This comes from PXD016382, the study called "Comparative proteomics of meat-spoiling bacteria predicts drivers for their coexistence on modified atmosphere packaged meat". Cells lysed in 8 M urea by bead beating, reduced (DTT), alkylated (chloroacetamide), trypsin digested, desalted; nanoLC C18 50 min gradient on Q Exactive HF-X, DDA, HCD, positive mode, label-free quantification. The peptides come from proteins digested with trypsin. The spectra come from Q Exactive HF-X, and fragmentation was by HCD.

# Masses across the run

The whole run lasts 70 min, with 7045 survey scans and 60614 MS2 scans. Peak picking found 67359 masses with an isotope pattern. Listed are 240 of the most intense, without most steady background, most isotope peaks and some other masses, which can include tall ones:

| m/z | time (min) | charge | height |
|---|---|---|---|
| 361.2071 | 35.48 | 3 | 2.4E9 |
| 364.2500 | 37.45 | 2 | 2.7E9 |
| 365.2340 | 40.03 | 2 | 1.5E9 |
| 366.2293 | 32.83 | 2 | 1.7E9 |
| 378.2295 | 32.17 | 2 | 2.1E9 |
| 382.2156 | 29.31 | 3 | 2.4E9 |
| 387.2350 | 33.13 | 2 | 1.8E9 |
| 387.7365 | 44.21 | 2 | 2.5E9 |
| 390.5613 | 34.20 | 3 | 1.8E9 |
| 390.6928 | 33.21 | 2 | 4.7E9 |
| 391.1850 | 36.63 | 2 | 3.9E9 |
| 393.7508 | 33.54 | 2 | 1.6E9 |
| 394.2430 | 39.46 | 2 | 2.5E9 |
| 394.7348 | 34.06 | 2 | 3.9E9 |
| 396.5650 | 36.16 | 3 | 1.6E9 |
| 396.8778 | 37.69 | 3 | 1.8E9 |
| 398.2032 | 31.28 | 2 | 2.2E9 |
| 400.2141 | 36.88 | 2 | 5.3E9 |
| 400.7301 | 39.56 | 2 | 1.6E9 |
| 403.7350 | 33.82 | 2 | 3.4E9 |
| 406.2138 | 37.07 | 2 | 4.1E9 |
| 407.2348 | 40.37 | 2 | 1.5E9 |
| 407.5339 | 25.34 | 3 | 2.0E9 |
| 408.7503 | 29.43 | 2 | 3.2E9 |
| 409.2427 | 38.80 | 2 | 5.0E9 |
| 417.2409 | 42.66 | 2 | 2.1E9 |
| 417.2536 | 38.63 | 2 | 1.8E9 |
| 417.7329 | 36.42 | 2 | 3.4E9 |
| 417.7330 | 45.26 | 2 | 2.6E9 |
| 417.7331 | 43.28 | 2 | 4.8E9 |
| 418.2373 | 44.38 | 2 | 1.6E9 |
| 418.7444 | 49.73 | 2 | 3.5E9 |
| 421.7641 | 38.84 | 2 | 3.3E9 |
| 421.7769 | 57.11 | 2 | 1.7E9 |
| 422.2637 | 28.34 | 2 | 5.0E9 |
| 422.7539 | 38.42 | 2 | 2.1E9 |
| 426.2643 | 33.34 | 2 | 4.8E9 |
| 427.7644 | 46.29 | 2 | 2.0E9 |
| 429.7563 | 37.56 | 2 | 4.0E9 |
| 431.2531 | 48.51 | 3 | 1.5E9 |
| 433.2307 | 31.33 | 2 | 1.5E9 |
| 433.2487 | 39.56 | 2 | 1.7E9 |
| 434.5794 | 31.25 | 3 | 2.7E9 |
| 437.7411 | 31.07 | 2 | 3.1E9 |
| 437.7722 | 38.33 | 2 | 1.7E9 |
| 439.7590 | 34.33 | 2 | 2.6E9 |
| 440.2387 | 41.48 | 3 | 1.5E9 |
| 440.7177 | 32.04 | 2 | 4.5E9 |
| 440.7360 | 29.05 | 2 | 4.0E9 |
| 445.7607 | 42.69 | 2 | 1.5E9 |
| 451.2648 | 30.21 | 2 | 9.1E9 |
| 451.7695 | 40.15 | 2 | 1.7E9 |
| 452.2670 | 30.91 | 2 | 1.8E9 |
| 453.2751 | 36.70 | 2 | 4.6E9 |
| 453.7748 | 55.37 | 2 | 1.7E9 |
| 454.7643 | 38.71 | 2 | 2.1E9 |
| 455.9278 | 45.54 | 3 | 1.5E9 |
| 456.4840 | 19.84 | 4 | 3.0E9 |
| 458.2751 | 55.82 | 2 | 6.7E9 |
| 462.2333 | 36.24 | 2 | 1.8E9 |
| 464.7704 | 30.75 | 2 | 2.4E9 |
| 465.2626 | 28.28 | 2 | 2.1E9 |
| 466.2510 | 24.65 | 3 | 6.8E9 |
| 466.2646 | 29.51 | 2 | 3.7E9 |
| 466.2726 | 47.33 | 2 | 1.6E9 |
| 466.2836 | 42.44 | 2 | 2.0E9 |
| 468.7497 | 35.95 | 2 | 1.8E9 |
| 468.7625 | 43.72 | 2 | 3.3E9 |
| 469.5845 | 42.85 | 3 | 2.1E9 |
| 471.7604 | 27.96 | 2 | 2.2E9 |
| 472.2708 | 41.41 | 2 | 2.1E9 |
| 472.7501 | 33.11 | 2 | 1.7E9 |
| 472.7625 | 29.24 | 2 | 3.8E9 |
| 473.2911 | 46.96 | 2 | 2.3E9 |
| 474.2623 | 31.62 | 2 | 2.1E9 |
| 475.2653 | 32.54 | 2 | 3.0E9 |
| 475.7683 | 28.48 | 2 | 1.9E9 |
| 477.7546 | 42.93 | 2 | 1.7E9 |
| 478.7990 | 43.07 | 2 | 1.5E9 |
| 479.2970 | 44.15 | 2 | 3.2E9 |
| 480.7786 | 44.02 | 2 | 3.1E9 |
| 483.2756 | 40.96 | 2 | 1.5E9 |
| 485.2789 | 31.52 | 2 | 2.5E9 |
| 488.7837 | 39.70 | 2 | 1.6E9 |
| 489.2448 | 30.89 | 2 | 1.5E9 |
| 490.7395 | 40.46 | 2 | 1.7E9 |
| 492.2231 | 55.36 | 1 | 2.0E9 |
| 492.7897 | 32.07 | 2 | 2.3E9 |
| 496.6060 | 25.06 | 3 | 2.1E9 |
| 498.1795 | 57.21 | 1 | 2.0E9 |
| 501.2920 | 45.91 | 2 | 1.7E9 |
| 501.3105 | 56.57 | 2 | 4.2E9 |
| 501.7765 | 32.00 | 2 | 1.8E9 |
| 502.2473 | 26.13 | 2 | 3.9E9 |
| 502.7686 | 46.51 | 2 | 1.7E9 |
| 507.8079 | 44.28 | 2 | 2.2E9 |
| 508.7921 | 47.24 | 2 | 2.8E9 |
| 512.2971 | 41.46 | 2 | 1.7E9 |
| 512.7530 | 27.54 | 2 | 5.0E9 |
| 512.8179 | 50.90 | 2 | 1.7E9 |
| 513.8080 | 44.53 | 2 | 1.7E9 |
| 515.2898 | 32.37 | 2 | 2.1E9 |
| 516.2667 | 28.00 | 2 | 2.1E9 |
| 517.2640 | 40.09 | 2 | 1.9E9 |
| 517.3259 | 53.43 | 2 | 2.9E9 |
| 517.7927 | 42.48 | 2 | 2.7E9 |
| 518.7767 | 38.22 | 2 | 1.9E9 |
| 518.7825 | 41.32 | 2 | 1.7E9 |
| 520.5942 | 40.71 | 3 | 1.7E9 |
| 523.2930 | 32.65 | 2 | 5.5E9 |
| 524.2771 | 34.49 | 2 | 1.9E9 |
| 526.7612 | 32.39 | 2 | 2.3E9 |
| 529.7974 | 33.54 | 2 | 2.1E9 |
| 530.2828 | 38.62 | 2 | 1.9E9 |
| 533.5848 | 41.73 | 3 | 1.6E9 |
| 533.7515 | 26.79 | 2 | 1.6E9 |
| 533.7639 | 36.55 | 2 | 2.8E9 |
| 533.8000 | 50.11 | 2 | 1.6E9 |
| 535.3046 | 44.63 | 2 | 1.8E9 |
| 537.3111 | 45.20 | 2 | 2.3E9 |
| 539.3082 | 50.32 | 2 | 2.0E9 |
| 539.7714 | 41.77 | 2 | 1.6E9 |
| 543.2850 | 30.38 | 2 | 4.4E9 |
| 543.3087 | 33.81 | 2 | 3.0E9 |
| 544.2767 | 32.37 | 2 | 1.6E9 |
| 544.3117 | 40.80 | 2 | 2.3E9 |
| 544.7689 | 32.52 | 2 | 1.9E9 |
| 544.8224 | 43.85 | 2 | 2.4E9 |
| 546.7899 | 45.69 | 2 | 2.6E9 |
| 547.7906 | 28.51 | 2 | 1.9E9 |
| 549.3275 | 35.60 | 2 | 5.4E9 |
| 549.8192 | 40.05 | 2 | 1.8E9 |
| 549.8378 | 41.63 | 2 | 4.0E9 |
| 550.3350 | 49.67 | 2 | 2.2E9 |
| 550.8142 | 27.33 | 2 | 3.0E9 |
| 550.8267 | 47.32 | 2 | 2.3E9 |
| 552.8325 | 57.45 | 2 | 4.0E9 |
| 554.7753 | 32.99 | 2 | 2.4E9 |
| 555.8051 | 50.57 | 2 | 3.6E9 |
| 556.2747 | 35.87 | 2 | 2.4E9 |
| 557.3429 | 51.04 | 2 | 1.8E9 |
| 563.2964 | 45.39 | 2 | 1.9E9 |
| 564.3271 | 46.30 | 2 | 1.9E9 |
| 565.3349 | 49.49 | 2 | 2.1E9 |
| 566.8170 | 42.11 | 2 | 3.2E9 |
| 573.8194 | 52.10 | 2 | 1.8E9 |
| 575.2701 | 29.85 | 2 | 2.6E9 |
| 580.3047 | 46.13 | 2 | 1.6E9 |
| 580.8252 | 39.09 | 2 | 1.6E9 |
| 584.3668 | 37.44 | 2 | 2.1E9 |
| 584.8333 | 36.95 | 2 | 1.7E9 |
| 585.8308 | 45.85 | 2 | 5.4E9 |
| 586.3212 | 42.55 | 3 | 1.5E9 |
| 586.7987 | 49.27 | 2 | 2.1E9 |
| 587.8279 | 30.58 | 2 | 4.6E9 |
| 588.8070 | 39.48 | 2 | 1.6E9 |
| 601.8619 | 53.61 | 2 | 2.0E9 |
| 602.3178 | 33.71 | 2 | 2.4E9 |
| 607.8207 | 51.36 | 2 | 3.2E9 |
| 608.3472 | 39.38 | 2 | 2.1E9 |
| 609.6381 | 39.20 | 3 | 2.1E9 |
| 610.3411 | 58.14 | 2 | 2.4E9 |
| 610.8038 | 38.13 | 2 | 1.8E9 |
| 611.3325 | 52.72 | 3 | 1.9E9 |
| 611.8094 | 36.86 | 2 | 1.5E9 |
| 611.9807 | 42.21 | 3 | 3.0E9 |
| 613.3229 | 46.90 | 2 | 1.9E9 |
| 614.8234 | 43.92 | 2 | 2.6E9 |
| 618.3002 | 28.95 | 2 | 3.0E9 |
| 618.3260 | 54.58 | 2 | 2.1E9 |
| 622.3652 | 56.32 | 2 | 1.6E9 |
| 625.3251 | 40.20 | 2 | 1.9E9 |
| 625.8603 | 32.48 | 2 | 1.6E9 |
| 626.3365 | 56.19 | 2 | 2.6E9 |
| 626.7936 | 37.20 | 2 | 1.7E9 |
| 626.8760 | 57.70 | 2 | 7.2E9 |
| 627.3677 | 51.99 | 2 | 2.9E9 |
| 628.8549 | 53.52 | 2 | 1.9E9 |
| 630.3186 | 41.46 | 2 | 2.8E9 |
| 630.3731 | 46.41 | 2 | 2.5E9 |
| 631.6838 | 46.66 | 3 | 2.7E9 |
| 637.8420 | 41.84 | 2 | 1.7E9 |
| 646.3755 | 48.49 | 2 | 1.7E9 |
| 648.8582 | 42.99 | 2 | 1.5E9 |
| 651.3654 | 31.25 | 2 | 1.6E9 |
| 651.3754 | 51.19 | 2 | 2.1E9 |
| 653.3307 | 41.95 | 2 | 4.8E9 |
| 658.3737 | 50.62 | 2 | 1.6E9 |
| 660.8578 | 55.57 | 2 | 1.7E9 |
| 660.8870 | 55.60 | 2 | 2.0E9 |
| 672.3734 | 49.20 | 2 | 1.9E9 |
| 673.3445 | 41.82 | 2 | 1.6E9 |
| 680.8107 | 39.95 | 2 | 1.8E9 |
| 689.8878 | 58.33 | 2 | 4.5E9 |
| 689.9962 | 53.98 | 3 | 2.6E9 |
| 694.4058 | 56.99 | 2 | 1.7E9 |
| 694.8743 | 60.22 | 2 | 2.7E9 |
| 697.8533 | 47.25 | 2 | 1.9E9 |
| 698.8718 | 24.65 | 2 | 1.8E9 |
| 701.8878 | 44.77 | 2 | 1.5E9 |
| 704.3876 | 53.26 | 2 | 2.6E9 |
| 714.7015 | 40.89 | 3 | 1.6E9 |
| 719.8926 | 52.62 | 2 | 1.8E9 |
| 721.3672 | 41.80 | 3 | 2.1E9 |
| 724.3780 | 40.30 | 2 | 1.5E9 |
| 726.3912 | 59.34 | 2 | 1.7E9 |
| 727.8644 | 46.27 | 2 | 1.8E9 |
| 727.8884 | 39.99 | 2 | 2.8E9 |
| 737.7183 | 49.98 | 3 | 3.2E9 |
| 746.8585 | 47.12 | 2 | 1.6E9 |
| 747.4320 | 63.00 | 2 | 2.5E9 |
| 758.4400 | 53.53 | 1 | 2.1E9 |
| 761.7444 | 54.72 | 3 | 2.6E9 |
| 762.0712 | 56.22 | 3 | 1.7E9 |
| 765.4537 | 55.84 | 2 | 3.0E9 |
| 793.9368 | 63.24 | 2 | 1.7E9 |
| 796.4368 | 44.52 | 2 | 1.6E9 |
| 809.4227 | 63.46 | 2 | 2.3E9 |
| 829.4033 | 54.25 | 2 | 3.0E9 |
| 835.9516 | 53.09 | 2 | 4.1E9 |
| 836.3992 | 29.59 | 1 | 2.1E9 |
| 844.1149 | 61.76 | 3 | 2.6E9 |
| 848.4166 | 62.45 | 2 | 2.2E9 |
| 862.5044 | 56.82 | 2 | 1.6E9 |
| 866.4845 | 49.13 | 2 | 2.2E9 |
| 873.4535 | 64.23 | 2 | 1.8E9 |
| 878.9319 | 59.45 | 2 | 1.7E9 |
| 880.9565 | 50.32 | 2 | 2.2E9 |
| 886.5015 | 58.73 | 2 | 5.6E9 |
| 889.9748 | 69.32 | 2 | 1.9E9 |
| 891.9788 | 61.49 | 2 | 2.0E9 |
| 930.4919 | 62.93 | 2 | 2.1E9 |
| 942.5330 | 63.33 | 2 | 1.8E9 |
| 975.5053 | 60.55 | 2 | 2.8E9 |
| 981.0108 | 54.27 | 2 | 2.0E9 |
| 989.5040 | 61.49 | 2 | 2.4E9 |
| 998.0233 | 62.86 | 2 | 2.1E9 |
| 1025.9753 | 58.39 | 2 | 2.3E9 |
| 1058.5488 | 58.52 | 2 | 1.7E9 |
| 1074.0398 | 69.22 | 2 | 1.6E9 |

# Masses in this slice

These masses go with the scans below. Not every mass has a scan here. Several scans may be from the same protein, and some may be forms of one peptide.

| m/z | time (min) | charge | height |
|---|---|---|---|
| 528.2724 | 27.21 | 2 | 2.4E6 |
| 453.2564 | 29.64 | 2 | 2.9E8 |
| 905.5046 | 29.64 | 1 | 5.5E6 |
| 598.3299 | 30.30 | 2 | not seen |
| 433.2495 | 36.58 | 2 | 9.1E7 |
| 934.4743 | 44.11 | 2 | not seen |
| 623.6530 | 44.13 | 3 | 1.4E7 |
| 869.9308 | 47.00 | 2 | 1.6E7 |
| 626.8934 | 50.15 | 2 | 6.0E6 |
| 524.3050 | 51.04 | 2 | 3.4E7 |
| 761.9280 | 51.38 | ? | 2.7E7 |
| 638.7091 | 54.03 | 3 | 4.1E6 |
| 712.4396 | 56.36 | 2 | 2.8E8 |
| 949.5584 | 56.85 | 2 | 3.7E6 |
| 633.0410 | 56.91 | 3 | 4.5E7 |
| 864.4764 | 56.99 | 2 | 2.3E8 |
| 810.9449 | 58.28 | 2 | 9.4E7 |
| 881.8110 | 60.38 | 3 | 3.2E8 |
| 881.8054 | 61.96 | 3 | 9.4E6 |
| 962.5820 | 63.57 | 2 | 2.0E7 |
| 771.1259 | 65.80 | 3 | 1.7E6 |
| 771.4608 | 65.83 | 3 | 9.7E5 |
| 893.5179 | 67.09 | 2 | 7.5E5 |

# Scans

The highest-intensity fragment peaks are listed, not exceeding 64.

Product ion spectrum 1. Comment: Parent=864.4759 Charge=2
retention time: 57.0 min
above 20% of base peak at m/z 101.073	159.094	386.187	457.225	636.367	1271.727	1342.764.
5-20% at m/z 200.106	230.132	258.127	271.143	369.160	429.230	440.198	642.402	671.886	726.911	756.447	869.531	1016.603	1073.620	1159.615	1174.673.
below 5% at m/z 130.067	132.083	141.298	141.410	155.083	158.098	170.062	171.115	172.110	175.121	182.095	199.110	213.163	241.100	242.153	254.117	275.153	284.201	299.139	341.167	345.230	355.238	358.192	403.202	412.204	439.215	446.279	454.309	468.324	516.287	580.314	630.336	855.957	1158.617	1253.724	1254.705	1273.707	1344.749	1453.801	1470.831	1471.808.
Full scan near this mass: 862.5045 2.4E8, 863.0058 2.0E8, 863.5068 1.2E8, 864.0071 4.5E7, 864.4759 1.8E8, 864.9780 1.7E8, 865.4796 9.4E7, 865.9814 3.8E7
Fragment ions: {"175.121": "y1 +R", "345.230": "y3 +GI", "446.279": "y4 +T", "642.402": "y6 +PV", "756.447": "y7 +N", "869.531": "y8 +L", "1016.603": "y9 +F", "1073.620": "y10 +G", "1174.673": "y11 +T", "1271.727": "y12 +P", "636.367": "y12++", "1342.764": "y13 +A", "671.886": "y13++", "1470.831": "y14 +Q", "258.127": "b2 +WA", "386.187": "b3 +Q", "457.225": "b4 +A", "1253.724": "y12-H2O", "1254.705": "y12-NH3", "1453.801": "y14-NH3", "726.911": "y14-H2O++", "369.160": "b3-NH3", "439.215": "b4-H2O", "440.198": "b4-NH3", "230.132": "a2", "358.192": "a3", "429.230": "a4", "855.957": "parent-NH3++", "171.115": "internal GI", "172.110": "internal AQ-CO", "199.110": "internal PT", "200.106": "internal AQ", "271.143": "internal AQA", "403.202": "internal PTGF", "516.287": "internal PTGFL", "630.336": "internal PTGFLN", "101.073": "Q immonium", "159.094": "W immonium"}
Candidate sequences:
- WAQAPTGFLNPVTGIR (prob. 99%)

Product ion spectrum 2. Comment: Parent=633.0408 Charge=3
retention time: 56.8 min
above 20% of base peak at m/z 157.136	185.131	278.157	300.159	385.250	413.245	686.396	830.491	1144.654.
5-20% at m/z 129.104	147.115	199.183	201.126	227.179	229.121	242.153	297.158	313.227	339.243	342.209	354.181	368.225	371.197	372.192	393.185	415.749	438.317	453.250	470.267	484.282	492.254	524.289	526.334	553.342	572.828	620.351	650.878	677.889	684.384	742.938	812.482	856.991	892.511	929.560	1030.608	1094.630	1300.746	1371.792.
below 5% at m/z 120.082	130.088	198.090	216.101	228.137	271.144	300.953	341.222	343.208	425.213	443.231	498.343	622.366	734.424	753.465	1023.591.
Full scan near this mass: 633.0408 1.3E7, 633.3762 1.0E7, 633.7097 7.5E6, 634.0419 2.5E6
Fragment ions: {"147.115": "y1 +K", "278.157": "y2 +M", "393.185": "y3 +D", "492.254": "y4 +V", "620.351": "y5 +K", "830.491": "y7 +PI", "415.749": "y7++", "929.560": "y8 +V", "1030.608": "y9 +T", "1144.654": "y10 +N", "572.828": "y10++", "622.366": "y11++ +V", "1300.746": "y12 +G", "650.878": "y12++", "1371.792": "y13 +A", "686.396": "y13++", "742.938": "y14++ +L", "856.991": "y16++ +DL", "892.511": "y17++ +A", "185.131": "b2 +IA", "300.159": "b3 +D", "413.245": "b4 +L", "526.334": "b5 +L", "753.465": "b8 +AGV", "129.104": "y1-H2O", "130.088": "y1-NH3", "812.482": "y7-H2O", "734.424": "y14-NH3++", "157.136": "a2", "385.250": "a4", "198.090": "internal NT-H2O", "199.183": "internal LL-CO", "201.126": "internal TV", "216.101": "internal NT", "227.179": "internal LL", "228.137": "internal AGV", "229.121": "internal DL", "242.153": "internal LAG", "271.144": "internal GVN", "339.243": "internal PIK", "341.222": "internal LAGV", "342.209": "internal DLL", "372.192": "internal GVNT", "553.342": "internal PIKVD", "684.384": "internal PIKVDM"}
Candidate sequences:
- IADLLAGVNTVPIKVDMK (prob. 99%)

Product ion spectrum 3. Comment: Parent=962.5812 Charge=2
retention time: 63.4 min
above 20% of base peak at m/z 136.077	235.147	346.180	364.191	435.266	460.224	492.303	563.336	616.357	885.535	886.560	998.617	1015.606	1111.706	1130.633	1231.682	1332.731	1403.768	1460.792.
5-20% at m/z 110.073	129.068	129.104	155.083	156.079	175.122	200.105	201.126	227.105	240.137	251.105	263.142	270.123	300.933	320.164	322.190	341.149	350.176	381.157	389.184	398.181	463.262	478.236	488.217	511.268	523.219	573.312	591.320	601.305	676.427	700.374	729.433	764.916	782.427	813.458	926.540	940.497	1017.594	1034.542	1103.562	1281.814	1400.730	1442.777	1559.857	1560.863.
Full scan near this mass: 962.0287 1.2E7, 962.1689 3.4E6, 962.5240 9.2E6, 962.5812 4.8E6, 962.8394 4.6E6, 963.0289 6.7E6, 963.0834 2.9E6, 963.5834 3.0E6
Fragment ions: {"616.357": "y6", "885.535": "y9 +GVL", "998.617": "y10 +I", "1111.706": "y11 +L", "1281.814": "y13 +GI", "700.374": "b8", "813.458": "b9 +I", "926.540": "b10 +L", "129.104": "y1-H2O"}
Candidate sequences:
- VLSGSAQGILIGVLPAAVMK (prob. 90%)
Likely interfering peptide: LSYVGATTDEPLIAGLFR/2 at m/z 962.02, with y1 175.122, b2 201.126, y2 322.190, b3 364.191, b4 463.262, y4 492.303, y5 563.336, b6 591.320, y6 676.427, y8 886.560, y9 1015.606, y10 1130.633, y11 1231.682, y12 1332.731, y13 1403.768, y14 1460.792, y15 1559.857

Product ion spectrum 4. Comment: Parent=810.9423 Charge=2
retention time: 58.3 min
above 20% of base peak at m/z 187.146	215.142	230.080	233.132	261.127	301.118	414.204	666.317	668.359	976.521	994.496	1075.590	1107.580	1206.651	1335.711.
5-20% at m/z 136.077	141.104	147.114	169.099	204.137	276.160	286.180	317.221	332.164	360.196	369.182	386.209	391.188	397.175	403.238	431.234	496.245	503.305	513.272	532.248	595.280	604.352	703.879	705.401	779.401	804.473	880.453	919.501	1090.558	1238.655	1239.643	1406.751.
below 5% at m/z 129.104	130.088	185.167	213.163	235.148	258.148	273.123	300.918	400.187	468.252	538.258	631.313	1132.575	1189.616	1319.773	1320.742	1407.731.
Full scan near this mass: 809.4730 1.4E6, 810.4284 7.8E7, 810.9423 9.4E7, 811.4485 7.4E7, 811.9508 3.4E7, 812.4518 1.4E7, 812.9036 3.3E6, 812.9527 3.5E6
Fragment ions: {"147.114": "y1 +K", "204.137": "y2 +G", "317.221": "y3 +I", "503.305": "y4 +W", "604.352": "y5 +T", "705.401": "y6 +T", "804.473": "y7 +V", "919.501": "y8 +D", "976.521": "y9 +G", "1075.590": "y10 +V", "1238.655": "y11 +Y", "1335.711": "y12 +P", "668.359": "y12++", "1406.751": "y13 +A", "703.879": "y13++", "215.142": "b2 +TI", "286.180": "b3 +A", "129.104": "y1-H2O", "130.088": "y1-NH3", "187.146": "a2", "141.104": "internal AP-CO", "169.099": "internal AP", "233.132": "internal PY-CO", "261.127": "internal PY", "332.164": "internal APY", "360.196": "internal PYV", "431.234": "internal APYV", "532.248": "internal PYVGD", "631.313": "internal PYVGDV", "136.077": "Y immonium"}
Candidate sequences:
- TIAPYVGDVTTWIGK (prob. 99%)
Likely interfering peptide: DNALVLNTIAGFDEK/2 at m/z 810.43, with b2 230.080, y2 276.160, b3 301.118, y3 391.188, b4 414.204, b5 513.272, y4 538.258, y5 595.280, y6 666.317, y7 779.401, y8 880.453, y9 994.496, y10 1107.580, y11 1206.651

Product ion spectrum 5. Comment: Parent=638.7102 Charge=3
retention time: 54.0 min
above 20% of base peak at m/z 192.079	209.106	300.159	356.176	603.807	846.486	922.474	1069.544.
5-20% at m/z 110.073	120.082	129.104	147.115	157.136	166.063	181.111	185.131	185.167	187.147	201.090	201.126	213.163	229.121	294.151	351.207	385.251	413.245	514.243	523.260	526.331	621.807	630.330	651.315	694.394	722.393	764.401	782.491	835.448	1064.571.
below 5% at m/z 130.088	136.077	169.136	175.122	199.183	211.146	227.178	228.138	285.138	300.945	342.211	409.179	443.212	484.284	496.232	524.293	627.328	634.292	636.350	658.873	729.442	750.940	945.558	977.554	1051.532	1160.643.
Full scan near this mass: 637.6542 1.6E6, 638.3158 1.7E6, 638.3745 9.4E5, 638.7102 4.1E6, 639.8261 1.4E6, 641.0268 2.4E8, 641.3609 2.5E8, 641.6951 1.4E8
Fragment ions: {"147.115": "y1 +K", "294.151": "y2 +M[Oxidation]", "409.179": "y3 +D", "636.350": "y5 +KV", "846.486": "y7 +PI", "945.558": "y8 +V", "1160.643": "y10 +NT", "658.873": "y12++ +GV", "694.394": "y13++ +A", "750.940": "y14++ +L", "185.131": "b2 +IA", "300.159": "b3 +D", "413.245": "b4 +L", "526.331": "b5 +L", "129.104": "y1-H2O", "130.088": "y1-NH3", "782.491": "y7-CH4SO", "157.136": "a2", "385.251": "a4", "228.138": "internal AGV"}
Candidate sequences:
- IADLLAGVNTVPIKVDM[Oxidation]K as its M+1 isotope (prob. 99%)

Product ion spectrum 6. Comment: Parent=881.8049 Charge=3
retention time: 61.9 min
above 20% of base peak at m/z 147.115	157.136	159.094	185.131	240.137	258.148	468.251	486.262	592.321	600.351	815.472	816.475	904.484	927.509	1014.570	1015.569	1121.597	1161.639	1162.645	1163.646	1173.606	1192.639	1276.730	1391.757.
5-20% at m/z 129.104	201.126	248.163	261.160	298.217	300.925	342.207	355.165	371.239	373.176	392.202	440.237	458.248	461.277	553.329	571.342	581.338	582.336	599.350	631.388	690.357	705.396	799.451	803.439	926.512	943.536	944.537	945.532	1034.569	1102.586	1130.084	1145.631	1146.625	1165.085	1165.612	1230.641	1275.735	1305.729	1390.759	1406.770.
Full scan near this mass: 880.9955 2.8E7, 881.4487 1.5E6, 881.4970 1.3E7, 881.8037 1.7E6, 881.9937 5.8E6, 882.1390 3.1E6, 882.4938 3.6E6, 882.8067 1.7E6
Fragment ions: {"147.115": "y1 +K", "461.277": "y4 +SNI", "631.388": "y6 +GL", "904.484": "y9 +SGE", "1145.631": "y11 +QL", "1130.084": "y21++", "1173.606": "y22++ +S", "185.131": "b2 +LA", "298.217": "b3 +L", "129.104": "y1-H2O", "1165.085": "y22-NH3++", "690.357": "b13-H2O++", "157.136": "a2"}
Candidate sequences:
- LALSN[Deamidated]DGISHFIQTQLSGEGLSNIK (prob. 60%)
- LALSNDGISHFIQ[Deamidated]TQLSGEGLSNIK (prob. 15%)
- LALSNDGISHFIQTQ[Deamidated]LSGEGLSNIK (prob. 5%)

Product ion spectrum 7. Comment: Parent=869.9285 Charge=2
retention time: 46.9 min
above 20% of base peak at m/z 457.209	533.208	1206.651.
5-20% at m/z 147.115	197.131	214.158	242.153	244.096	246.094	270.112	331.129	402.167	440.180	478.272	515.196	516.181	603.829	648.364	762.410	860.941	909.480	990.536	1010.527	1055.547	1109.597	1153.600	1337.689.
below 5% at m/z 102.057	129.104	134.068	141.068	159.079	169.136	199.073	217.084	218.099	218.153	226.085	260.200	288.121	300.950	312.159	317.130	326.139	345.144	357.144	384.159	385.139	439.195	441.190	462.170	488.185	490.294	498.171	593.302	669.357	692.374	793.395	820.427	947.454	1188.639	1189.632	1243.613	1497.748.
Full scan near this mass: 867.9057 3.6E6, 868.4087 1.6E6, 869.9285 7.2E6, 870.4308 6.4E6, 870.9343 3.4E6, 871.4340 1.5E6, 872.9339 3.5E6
Fragment ions: {"147.115": "y1 +K", "260.200": "y2 +L", "490.294": "y4 +TE", "648.364": "y6 +GT", "762.410": "y7 +N", "909.480": "y8 +F", "1010.527": "y9 +T", "1109.597": "y10 +V", "1206.651": "y11 +P", "603.829": "y11++", "1337.689": "y12 +M", "669.357": "y12++", "159.079": "b2 +AS", "288.121": "b3 +E", "402.167": "b4 +N", "533.208": "b5 +M", "129.104": "y1-H2O", "1188.639": "y11-H2O", "1189.632": "y11-NH3", "141.068": "b2-H2O", "270.112": "b3-H2O", "384.159": "b4-H2O", "385.139": "b4-NH3", "515.196": "b5-H2O", "516.181": "b5-NH3", "169.136": "internal PV-CO", "197.131": "internal PV", "199.073": "internal SE-H2O", "217.084": "internal SE", "218.099": "internal NM-CO", "226.085": "internal EN-H2O", "244.096": "internal EN", "246.094": "internal NM", "331.129": "internal SEN", "462.170": "internal SENM", "102.057": "E immonium"}
Candidate sequences:
- ASENMPVTFNGTTELK (prob. 99%)

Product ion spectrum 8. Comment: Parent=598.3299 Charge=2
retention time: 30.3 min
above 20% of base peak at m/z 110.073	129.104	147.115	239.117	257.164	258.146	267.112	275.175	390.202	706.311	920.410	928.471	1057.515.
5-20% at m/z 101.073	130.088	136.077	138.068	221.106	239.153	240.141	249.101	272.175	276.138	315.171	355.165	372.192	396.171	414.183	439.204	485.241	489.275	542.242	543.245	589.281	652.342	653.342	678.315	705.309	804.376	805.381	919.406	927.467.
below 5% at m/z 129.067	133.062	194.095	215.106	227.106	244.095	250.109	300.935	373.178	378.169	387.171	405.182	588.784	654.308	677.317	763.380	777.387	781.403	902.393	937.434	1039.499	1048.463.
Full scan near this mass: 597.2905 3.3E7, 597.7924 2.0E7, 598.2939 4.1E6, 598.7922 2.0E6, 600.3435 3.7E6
Fragment ions: none
Candidate sequences: unknown

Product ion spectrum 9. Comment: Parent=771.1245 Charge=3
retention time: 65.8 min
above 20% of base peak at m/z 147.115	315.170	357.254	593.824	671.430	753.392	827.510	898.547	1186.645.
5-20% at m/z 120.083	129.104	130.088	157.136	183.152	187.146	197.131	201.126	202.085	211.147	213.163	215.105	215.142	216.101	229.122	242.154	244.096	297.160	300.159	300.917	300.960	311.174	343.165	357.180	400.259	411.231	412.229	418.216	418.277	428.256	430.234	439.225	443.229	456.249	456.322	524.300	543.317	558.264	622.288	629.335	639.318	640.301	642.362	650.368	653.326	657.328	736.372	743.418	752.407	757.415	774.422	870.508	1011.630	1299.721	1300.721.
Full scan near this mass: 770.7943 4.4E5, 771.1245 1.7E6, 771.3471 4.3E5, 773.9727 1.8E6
Fragment ions: {"147.115": "y1 +K", "357.254": "y3 +PI", "456.322": "y4 +V", "827.510": "y8", "898.547": "y9 +A", "1011.630": "y10 +L", "215.142": "b2 +LT", "430.234": "b4 +NT", "543.317": "b5 +L", "1186.645": "b11", "593.824": "b11++", "1299.721": "b12 +L", "650.368": "b12++", "129.104": "y1-H2O", "130.088": "y1-NH3", "197.131": "b2-H2O", "311.174": "b3-H2O", "412.229": "b4-H2O", "187.146": "a2", "183.152": "internal PI-CO", "201.126": "internal TV", "211.147": "internal PI", "216.101": "internal TN", "229.122": "internal DL", "242.154": "internal LAG", "297.160": "internal VNT-H2O", "300.159": "internal IAD", "315.170": "internal VNT", "428.256": "internal DKIA", "1300.721": "b12 iso1"}
Candidate sequences:
- LTNTLTDKIADLLAGVNTVPIK as its M+1 isotope (prob. 90%)

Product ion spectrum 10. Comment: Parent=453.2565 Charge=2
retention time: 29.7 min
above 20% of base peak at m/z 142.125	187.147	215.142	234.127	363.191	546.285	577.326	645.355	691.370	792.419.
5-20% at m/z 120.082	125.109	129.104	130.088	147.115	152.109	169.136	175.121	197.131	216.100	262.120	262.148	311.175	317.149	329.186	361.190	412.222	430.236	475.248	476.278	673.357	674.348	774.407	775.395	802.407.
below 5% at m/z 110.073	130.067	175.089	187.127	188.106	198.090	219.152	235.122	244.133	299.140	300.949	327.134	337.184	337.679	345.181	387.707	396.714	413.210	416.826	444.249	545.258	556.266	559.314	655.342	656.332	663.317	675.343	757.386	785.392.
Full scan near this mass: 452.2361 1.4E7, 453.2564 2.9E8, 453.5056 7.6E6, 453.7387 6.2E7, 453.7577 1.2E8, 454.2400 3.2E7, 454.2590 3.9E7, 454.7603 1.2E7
Fragment ions: {"147.115": "y1 +K", "363.191": "y3 +TD", "476.278": "y4 +L", "577.326": "y5 +T", "691.370": "y6 +N", "792.419": "y7 +T", "396.714": "y7++", "215.142": "b2 +LT", "329.186": "b3 +N", "430.236": "b4 +T", "129.104": "y1-H2O", "130.088": "y1-NH3", "244.133": "y2-H2O", "345.181": "y3-H2O", "559.314": "y5-H2O", "673.357": "y6-H2O", "674.348": "y6-NH3", "337.184": "y6-H2O++", "337.679": "y6-NH3++", "774.407": "y7-H2O", "775.395": "y7-NH3", "387.707": "y7-H2O++", "197.131": "b2-H2O", "311.175": "b3-H2O", "412.222": "b4-H2O", "413.210": "b4-NH3", "187.147": "a2", "444.249": "parent-H2O++", "188.106": "internal TN-CO", "198.090": "internal TN-H2O", "216.100": "internal TN", "299.140": "internal TNT-H2O", "317.149": "internal TNT"}
Candidate sequences:
- LTNTLTDK (prob. 99%)

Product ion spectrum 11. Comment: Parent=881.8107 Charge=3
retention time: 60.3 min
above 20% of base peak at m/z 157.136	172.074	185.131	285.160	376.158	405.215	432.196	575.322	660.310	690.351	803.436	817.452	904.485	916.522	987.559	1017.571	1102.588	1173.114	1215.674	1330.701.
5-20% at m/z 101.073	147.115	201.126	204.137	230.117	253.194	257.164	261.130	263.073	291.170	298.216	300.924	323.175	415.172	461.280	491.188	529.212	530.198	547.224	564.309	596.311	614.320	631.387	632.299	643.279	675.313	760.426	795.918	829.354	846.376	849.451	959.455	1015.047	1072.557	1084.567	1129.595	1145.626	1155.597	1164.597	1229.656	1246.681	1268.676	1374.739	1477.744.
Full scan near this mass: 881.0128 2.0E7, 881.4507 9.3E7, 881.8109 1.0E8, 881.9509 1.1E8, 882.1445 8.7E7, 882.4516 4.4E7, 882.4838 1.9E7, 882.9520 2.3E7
Fragment ions: {"147.115": "y1 +K", "461.280": "y4 +SNI", "631.387": "y6 +GL", "760.426": "y7 +E", "817.452": "y8 +G", "904.485": "y9 +S", "1017.571": "y10 +L", "1145.626": "y11 +Q", "1246.681": "y12 +T", "1374.739": "y13 +Q", "1015.047": "y19++", "1072.557": "y20++ +D", "1129.595": "y21++ +N", "1173.114": "y22++ +S", "1229.656": "y23++ +L", "185.131": "b2 +LA", "298.216": "b3 +L", "614.320": "b6 +SND", "1155.597": "b11", "1268.676": "b12 +I", "564.309": "y11-H2O++", "1164.597": "y22-NH3++", "596.311": "b6-H2O", "690.351": "b13-NH3++", "157.136": "a2", "101.073": "Q immonium"}
Candidate sequences:
- LALSNDGISHFIQTQLSGEGLSNIK as its M+1 isotope (prob. 99%)

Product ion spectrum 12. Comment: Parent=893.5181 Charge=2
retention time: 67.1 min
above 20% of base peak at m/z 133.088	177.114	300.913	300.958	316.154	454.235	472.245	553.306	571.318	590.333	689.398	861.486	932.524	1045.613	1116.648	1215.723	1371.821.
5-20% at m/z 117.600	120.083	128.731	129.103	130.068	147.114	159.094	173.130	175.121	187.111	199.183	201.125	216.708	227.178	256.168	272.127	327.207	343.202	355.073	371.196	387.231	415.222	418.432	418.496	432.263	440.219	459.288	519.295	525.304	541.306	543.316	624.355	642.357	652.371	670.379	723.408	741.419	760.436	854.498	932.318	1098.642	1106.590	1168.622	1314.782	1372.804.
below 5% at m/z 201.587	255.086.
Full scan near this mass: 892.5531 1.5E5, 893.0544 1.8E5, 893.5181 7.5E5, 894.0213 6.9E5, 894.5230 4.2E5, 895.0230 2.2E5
Fragment ions: {"175.121": "y1 +R", "432.263": "y4 +GSI", "519.295": "y5 +S", "590.333": "y6 +A", "689.398": "y7 +V", "760.436": "y8 +A", "861.486": "y9 +T", "932.524": "y10 +A", "1045.613": "y11 +I", "1116.648": "y12 +A", "1215.723": "y13 +V", "1314.782": "y14 +V", "1371.821": "y15 +G", "201.125": "b2 +SL", "316.154": "b3 +D", "415.222": "b4 +V", "472.245": "b5 +G", "571.318": "b6 +V", "670.379": "b7 +V", "741.419": "b8 +A", "854.498": "b9 +I", "1098.642": "y12-H2O", "454.235": "b5-H2O", "553.306": "b6-H2O", "652.371": "b7-H2O", "723.408": "b8-H2O", "173.130": "a2", "543.316": "a6", "256.168": "internal VGV", "272.127": "internal DVG", "327.207": "internal GVVA", "343.202": "internal ATAV", "371.196": "internal DVGV"}
Candidate sequences:
- SLDVGVVAIATAVASGSIR (prob. 99%)

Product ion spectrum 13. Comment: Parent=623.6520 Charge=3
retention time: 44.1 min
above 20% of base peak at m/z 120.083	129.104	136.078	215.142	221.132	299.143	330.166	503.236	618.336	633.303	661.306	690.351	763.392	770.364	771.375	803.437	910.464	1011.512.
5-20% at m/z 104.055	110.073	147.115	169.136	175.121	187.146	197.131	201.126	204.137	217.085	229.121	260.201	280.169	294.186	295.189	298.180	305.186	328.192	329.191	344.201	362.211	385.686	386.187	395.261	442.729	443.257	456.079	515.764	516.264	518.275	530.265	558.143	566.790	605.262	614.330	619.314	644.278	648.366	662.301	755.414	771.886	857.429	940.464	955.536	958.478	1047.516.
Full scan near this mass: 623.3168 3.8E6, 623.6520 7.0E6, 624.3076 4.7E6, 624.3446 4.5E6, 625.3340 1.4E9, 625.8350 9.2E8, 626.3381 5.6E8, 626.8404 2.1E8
Fragment ions: {"147.115": "y1 +K", "260.201": "y2 +L", "648.366": "y6", "763.392": "y7 +N[Deamidated]", "910.464": "y8 +F", "1011.512": "y9 +T", "530.265": "b5", "661.306": "b6 +M", "857.429": "b8 +PV", "958.478": "b9 +T", "129.104": "y1-H2O", "644.278": "b6-NH3", "940.464": "b9-H2O", "280.169": "internal PVT-H2O", "298.180": "internal PVT", "104.055": "M immonium", "120.083": "F immonium"}
Candidate sequences:
- KASENMPVTFN[Deamidated]GTTELK as its M+1 isotope (prob. 90%)

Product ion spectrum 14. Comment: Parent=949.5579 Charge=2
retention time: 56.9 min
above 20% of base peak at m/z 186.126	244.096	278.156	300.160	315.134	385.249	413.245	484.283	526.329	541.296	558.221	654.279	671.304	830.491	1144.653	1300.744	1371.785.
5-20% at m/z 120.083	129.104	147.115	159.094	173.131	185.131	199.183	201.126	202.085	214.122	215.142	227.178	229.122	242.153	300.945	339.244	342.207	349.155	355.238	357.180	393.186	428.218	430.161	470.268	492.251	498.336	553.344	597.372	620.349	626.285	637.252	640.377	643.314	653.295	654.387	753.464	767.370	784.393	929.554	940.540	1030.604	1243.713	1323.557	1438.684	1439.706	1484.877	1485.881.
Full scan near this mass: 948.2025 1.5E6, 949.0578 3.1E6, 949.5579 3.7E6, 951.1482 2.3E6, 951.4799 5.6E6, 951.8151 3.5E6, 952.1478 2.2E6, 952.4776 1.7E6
Fragment ions: {"147.115": "y1 +K", "278.156": "y2 +M", "393.186": "y3 +D", "492.251": "y4 +V", "620.349": "y5 +K", "830.491": "y7 +PI", "929.554": "y8 +V", "1030.604": "y9 +T", "1144.653": "y10 +N", "1243.713": "y11 +V", "1300.744": "y12 +G", "1371.785": "y13 +A", "1484.877": "y14 +L", "185.131": "b2 +IA", "300.160": "b3 +D", "413.245": "b4 +L", "526.329": "b5 +L", "597.372": "b6 +A", "654.387": "b7 +G", "753.464": "b8 +V", "129.104": "y1-H2O", "385.249": "a4", "498.336": "a5", "940.540": "parent-NH3++", "173.131": "internal TV-CO", "186.126": "internal VN-CO", "199.183": "internal LL-CO", "201.126": "internal TV", "214.122": "internal VN", "227.178": "internal LL", "229.122": "internal DL", "242.153": "internal LAG", "339.244": "internal PIK", "342.207": "internal DLL", "355.238": "internal LLAG", "553.344": "internal PIKVD", "1485.881": "y14 iso1"}
Candidate sequences:
- IADLLAGVNTVPIKVDMK as its M+1 isotope (prob. 99%)

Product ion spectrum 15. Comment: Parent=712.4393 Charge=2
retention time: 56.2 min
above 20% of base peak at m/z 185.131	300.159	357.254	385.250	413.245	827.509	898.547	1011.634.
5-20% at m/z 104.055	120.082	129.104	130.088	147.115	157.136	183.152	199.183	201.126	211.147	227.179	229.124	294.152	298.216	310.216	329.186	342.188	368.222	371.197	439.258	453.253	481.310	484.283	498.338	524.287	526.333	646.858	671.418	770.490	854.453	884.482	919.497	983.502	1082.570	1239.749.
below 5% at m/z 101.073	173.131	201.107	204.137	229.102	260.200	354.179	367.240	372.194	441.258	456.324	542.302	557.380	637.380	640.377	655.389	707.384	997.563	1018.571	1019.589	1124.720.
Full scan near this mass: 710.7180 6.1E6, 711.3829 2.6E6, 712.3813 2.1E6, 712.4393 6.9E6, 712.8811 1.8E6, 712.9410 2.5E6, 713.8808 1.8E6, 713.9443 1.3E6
Against scan 2, this peptide measures about 473.24 Da lighter. Shared peaks include that scan's b2, b3, b4, b5 and y1. Moved by the same mass: that scan's y7 to 357.254 (y3 here), y8 to 456.324 (y4 here), y10 to 671.418 (y6 here), y12 to 827.509 (y8 here), y13 to 898.547 (y9 here).
Fragment ions: {"147.115": "y1 +K", "260.200": "y2 +I", "357.254": "y3 +P", "456.324": "y4 +V", "671.418": "y6 +NT", "770.490": "y7 +V", "827.509": "y8 +G", "898.547": "y9 +A", "1011.634": "y10 +L", "1124.720": "y11 +L", "1239.749": "y12 +D", "185.131": "b2 +IA", "300.159": "b3 +D", "413.245": "b4 +L", "526.333": "b5 +L", "129.104": "y1-H2O", "130.088": "y1-NH3", "157.136": "a2", "385.250": "a4", "498.338": "a5", "173.131": "internal TV-CO", "183.152": "internal PI-CO", "199.183": "internal LL-CO", "201.126": "internal TV", "211.147": "internal PI", "227.179": "internal LL", "298.216": "internal LLA", "310.216": "internal VPI", "372.194": "internal GVNT"}
Candidate sequences:
- IADLLAGVNTVPIK (prob. 99%)

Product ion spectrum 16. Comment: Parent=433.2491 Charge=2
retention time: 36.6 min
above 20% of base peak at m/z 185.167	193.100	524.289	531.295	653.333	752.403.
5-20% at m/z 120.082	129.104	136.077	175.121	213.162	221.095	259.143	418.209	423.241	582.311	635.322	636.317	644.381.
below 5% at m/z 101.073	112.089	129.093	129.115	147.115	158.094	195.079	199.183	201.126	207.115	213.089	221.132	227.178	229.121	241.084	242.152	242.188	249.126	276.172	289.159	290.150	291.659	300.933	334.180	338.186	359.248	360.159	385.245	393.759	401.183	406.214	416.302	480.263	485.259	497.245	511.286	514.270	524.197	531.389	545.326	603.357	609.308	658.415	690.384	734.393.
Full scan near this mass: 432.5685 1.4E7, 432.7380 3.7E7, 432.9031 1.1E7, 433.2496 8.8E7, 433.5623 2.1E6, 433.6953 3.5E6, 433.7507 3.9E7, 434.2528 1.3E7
Fragment ions: {"175.121": "y1 +R", "276.172": "y2 +T", "423.241": "y3 +F", "524.289": "y4 +T", "653.333": "y5 +E", "752.403": "y6 +V", "213.162": "b2 +LV", "158.094": "y1-NH3", "259.143": "y2-NH3", "406.214": "y3-NH3", "635.322": "y5-H2O", "734.393": "y6-H2O", "185.167": "a2", "201.126": "internal VE-CO", "221.132": "internal TF-CO", "229.121": "internal VE", "249.126": "internal TF", "112.089": "R-NH3 immonium", "120.082": "F immonium", "129.115": "R immonium"}
Candidate sequences:
- LVETFTR (prob. 99%)

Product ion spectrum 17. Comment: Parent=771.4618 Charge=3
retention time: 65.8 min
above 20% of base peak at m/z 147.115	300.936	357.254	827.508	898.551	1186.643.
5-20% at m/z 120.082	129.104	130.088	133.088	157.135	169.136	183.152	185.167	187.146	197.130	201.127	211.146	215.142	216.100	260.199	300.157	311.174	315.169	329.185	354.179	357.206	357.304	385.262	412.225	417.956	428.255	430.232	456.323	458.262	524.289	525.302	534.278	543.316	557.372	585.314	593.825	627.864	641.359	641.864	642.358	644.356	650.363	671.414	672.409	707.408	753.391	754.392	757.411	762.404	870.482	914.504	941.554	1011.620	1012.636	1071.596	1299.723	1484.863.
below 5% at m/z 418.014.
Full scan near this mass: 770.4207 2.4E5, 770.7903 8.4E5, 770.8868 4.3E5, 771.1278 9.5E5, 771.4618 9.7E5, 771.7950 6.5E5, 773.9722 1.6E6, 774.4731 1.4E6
Fragment ions: {"147.115": "y1 +K", "260.199": "y2 +I", "357.254": "y3 +P", "456.323": "y4 +V", "557.372": "y5 +T", "671.414": "y6 +N", "827.508": "y8 +GV", "898.551": "y9 +A", "1011.620": "y10 +L", "215.142": "b2 +LT", "329.185": "b3 +N", "430.232": "b4 +T", "543.316": "b5 +L", "644.356": "b6 +T", "1071.596": "b10", "1186.643": "b11 +D", "593.825": "b11++", "1299.723": "b12 +L", "650.363": "b12++", "129.104": "y1-H2O", "130.088": "y1-NH3", "197.130": "b2-H2O", "311.174": "b3-H2O", "412.225": "b4-H2O", "525.302": "b5-H2O", "870.482": "b8-NH3", "585.314": "b11-NH3++", "641.359": "b12-H2O++", "641.864": "b12-NH3++", "187.146": "a2", "183.152": "internal PI-CO", "201.127": "internal TV", "211.146": "internal PI", "216.100": "internal TN", "300.157": "internal IAD", "315.169": "internal VNT", "428.255": "internal DKIA", "458.262": "internal LTDK"}
Candidate sequences:
- LTNTLTDKIADLLAGVNTVPIK as its M+2 isotope (prob. 99%)

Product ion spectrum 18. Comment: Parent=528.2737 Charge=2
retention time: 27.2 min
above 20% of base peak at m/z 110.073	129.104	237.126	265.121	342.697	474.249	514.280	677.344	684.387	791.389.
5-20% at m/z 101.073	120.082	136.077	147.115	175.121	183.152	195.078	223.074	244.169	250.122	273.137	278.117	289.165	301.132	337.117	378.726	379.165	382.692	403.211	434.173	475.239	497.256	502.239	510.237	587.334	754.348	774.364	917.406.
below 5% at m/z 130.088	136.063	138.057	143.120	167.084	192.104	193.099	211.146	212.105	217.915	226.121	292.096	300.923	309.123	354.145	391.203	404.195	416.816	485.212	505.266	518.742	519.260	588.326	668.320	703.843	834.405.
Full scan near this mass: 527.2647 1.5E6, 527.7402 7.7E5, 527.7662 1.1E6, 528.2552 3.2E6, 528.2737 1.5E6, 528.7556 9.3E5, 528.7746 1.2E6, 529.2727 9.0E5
Fragment ions: none
Candidate sequences: none found

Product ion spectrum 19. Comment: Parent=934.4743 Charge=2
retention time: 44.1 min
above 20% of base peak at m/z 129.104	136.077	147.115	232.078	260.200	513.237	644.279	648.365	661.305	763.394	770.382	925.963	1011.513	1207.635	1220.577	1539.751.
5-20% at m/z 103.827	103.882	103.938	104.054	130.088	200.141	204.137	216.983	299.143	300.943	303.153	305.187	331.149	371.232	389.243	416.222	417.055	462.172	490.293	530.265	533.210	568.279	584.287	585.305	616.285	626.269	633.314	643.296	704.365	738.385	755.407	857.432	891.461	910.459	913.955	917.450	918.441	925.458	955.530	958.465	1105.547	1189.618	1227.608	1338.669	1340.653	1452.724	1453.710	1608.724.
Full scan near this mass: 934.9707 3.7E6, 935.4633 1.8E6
Relative to scan 7, this peptide measures about 129.09 Da heavier. The peaks in common include scan 7's y1, y2, y4 and y6.
Fragment ions: {"147.115": "y1 +K", "260.200": "y2 +L", "389.243": "y3 +E", "490.293": "y4 +T", "648.365": "y6 +GT", "763.394": "y7 +N[Deamidated]", "910.459": "y8 +F", "1011.513": "y9 +T", "1207.635": "y11 +PV", "1338.669": "y12 +M", "1452.724": "y13 +N", "200.141": "b2 +KA", "416.222": "b4 +SE", "530.265": "b5 +N", "661.305": "b6 +M", "857.432": "b8 +PV", "958.465": "b9 +T", "1105.547": "b10 +F", "1220.577": "b11 +N[Deamidated]", "1608.724": "b15", "129.104": "y1-H2O", "130.088": "y1-NH3", "371.232": "y3-H2O", "1189.618": "y11-H2O", "513.237": "b5-NH3", "643.296": "b6-H2O", "644.279": "b6-NH3", "633.314": "a6", "925.458": "parent-H2O++", "925.963": "parent-NH3++", "462.172": "internal SENM", "104.054": "M immonium"}
Candidate sequences:
- KASENMPVTFN[Deamidated]GTTELK (prob. 99%)

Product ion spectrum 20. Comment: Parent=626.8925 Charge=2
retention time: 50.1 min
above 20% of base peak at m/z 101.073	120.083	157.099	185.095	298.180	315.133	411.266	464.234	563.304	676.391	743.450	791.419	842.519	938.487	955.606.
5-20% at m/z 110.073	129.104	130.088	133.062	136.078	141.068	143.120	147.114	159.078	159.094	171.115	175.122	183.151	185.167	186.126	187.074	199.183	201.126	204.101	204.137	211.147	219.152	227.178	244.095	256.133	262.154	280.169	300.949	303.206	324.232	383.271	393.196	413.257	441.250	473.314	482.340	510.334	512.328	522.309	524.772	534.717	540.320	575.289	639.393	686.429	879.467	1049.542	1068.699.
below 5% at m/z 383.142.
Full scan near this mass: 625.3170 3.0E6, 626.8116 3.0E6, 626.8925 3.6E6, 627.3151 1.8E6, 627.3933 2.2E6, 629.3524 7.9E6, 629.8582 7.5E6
Fragment ions: {"147.114": "y1 +K", "204.137": "y2 +G", "303.206": "y3 +V", "473.314": "y5 +GL", "686.429": "y8 +GGV", "743.450": "y9 +G", "842.519": "y10 +V", "955.606": "y11 +I", "1068.699": "y12 +I", "185.095": "b2 +SP", "298.180": "b3 +I", "411.266": "b4 +I", "510.334": "b5 +V", "129.104": "y1-H2O", "130.088": "y1-NH3", "186.126": "y2-H2O", "280.169": "b3-H2O", "157.099": "a2", "383.271": "a4", "482.340": "a5", "143.120": "internal GL-CO", "171.115": "internal GL", "183.151": "internal PI-CO", "199.183": "internal II-CO", "211.147": "internal PI", "227.178": "internal II", "324.232": "internal PII"}
Candidate sequences:
- SPIIVGGGVGLVGK (prob. 99%)

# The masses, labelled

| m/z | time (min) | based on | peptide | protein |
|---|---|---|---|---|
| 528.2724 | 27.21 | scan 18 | not assigned | - |
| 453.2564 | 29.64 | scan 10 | LTNTLTDK | amaP |
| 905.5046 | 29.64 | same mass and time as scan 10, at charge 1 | LTNTLTDK | amaP |
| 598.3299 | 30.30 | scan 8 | not assigned | - |
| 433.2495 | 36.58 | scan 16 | LVETFTR | Membrane protein (A0A9Q3SYQ0) |
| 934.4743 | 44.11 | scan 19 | KASENMPVTFN[Deamidated]GTTELK | Membrane protein (A0A9Q3SYQ0) |
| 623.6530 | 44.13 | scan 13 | KASENMPVTFN[Deamidated]GTTELK as its M+1 isotope | Membrane protein (A0A9Q3SYQ0) |
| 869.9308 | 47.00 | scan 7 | ASENMPVTFNGTTELK | Membrane protein (A0A9Q3SYQ0) |
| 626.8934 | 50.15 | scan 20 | SPIIVGGGVGLVGK | Membrane protein (A0A9Q3SYQ0) |
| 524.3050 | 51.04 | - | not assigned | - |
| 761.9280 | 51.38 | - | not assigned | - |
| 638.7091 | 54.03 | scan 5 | IADLLAGVNTVPIKVDM[Oxidation]K as its M+1 isotope | amaP |
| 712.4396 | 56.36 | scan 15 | IADLLAGVNTVPIK | amaP |
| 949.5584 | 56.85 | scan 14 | IADLLAGVNTVPIKVDMK as its M+1 isotope | amaP |
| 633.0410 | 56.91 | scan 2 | IADLLAGVNTVPIKVDMK | amaP |
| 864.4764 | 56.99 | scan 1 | WAQAPTGFLNPVTGIR | Membrane protein (A0A9Q3SYQ0) |
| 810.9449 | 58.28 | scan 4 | TIAPYVGDVTTWIGK | Membrane protein (A0A9Q3SYQ0) |
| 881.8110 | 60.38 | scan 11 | LALSNDGISHFIQTQLSGEGLSNIK as its M+1 isotope | amaP |
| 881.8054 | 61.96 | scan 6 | LALSN[Deamidated]DGISHFIQTQLSGEGLSNIK (uncertain) | amaP, if the peptide is right |
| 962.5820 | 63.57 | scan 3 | VLSGSAQGILIGVLPAAVMK | Membrane protein (A0A9Q3SYQ0) |
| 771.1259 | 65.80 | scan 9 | LTNTLTDKIADLLAGVNTVPIK as its M+1 isotope | amaP |
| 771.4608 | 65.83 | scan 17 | LTNTLTDKIADLLAGVNTVPIK as its M+2 isotope | amaP |
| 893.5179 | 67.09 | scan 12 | SLDVGVVAIATAVASGSIR | Membrane protein (A0A9Q3SYQ0) |

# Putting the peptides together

- Scans 1, 3, 4, 7, 12, 13, 16, 19 and 20: 8 peptides of Membrane protein (C122C_0986, A0A9Q3SYQ0). These scans cover residues 26-42, 50-69, 113-147 and 195-230 of its 412 residues.
- Scans 2, 5, 9, 10, 11, 14, 15 and 17: 5 peptides of Alkaline shock response membrane anchor protein AmaP (amaP, A0A9Q3XVF0). These scans cover residues 89-113 and 144-169 of its 184 residues. Scan 6 may belong here too.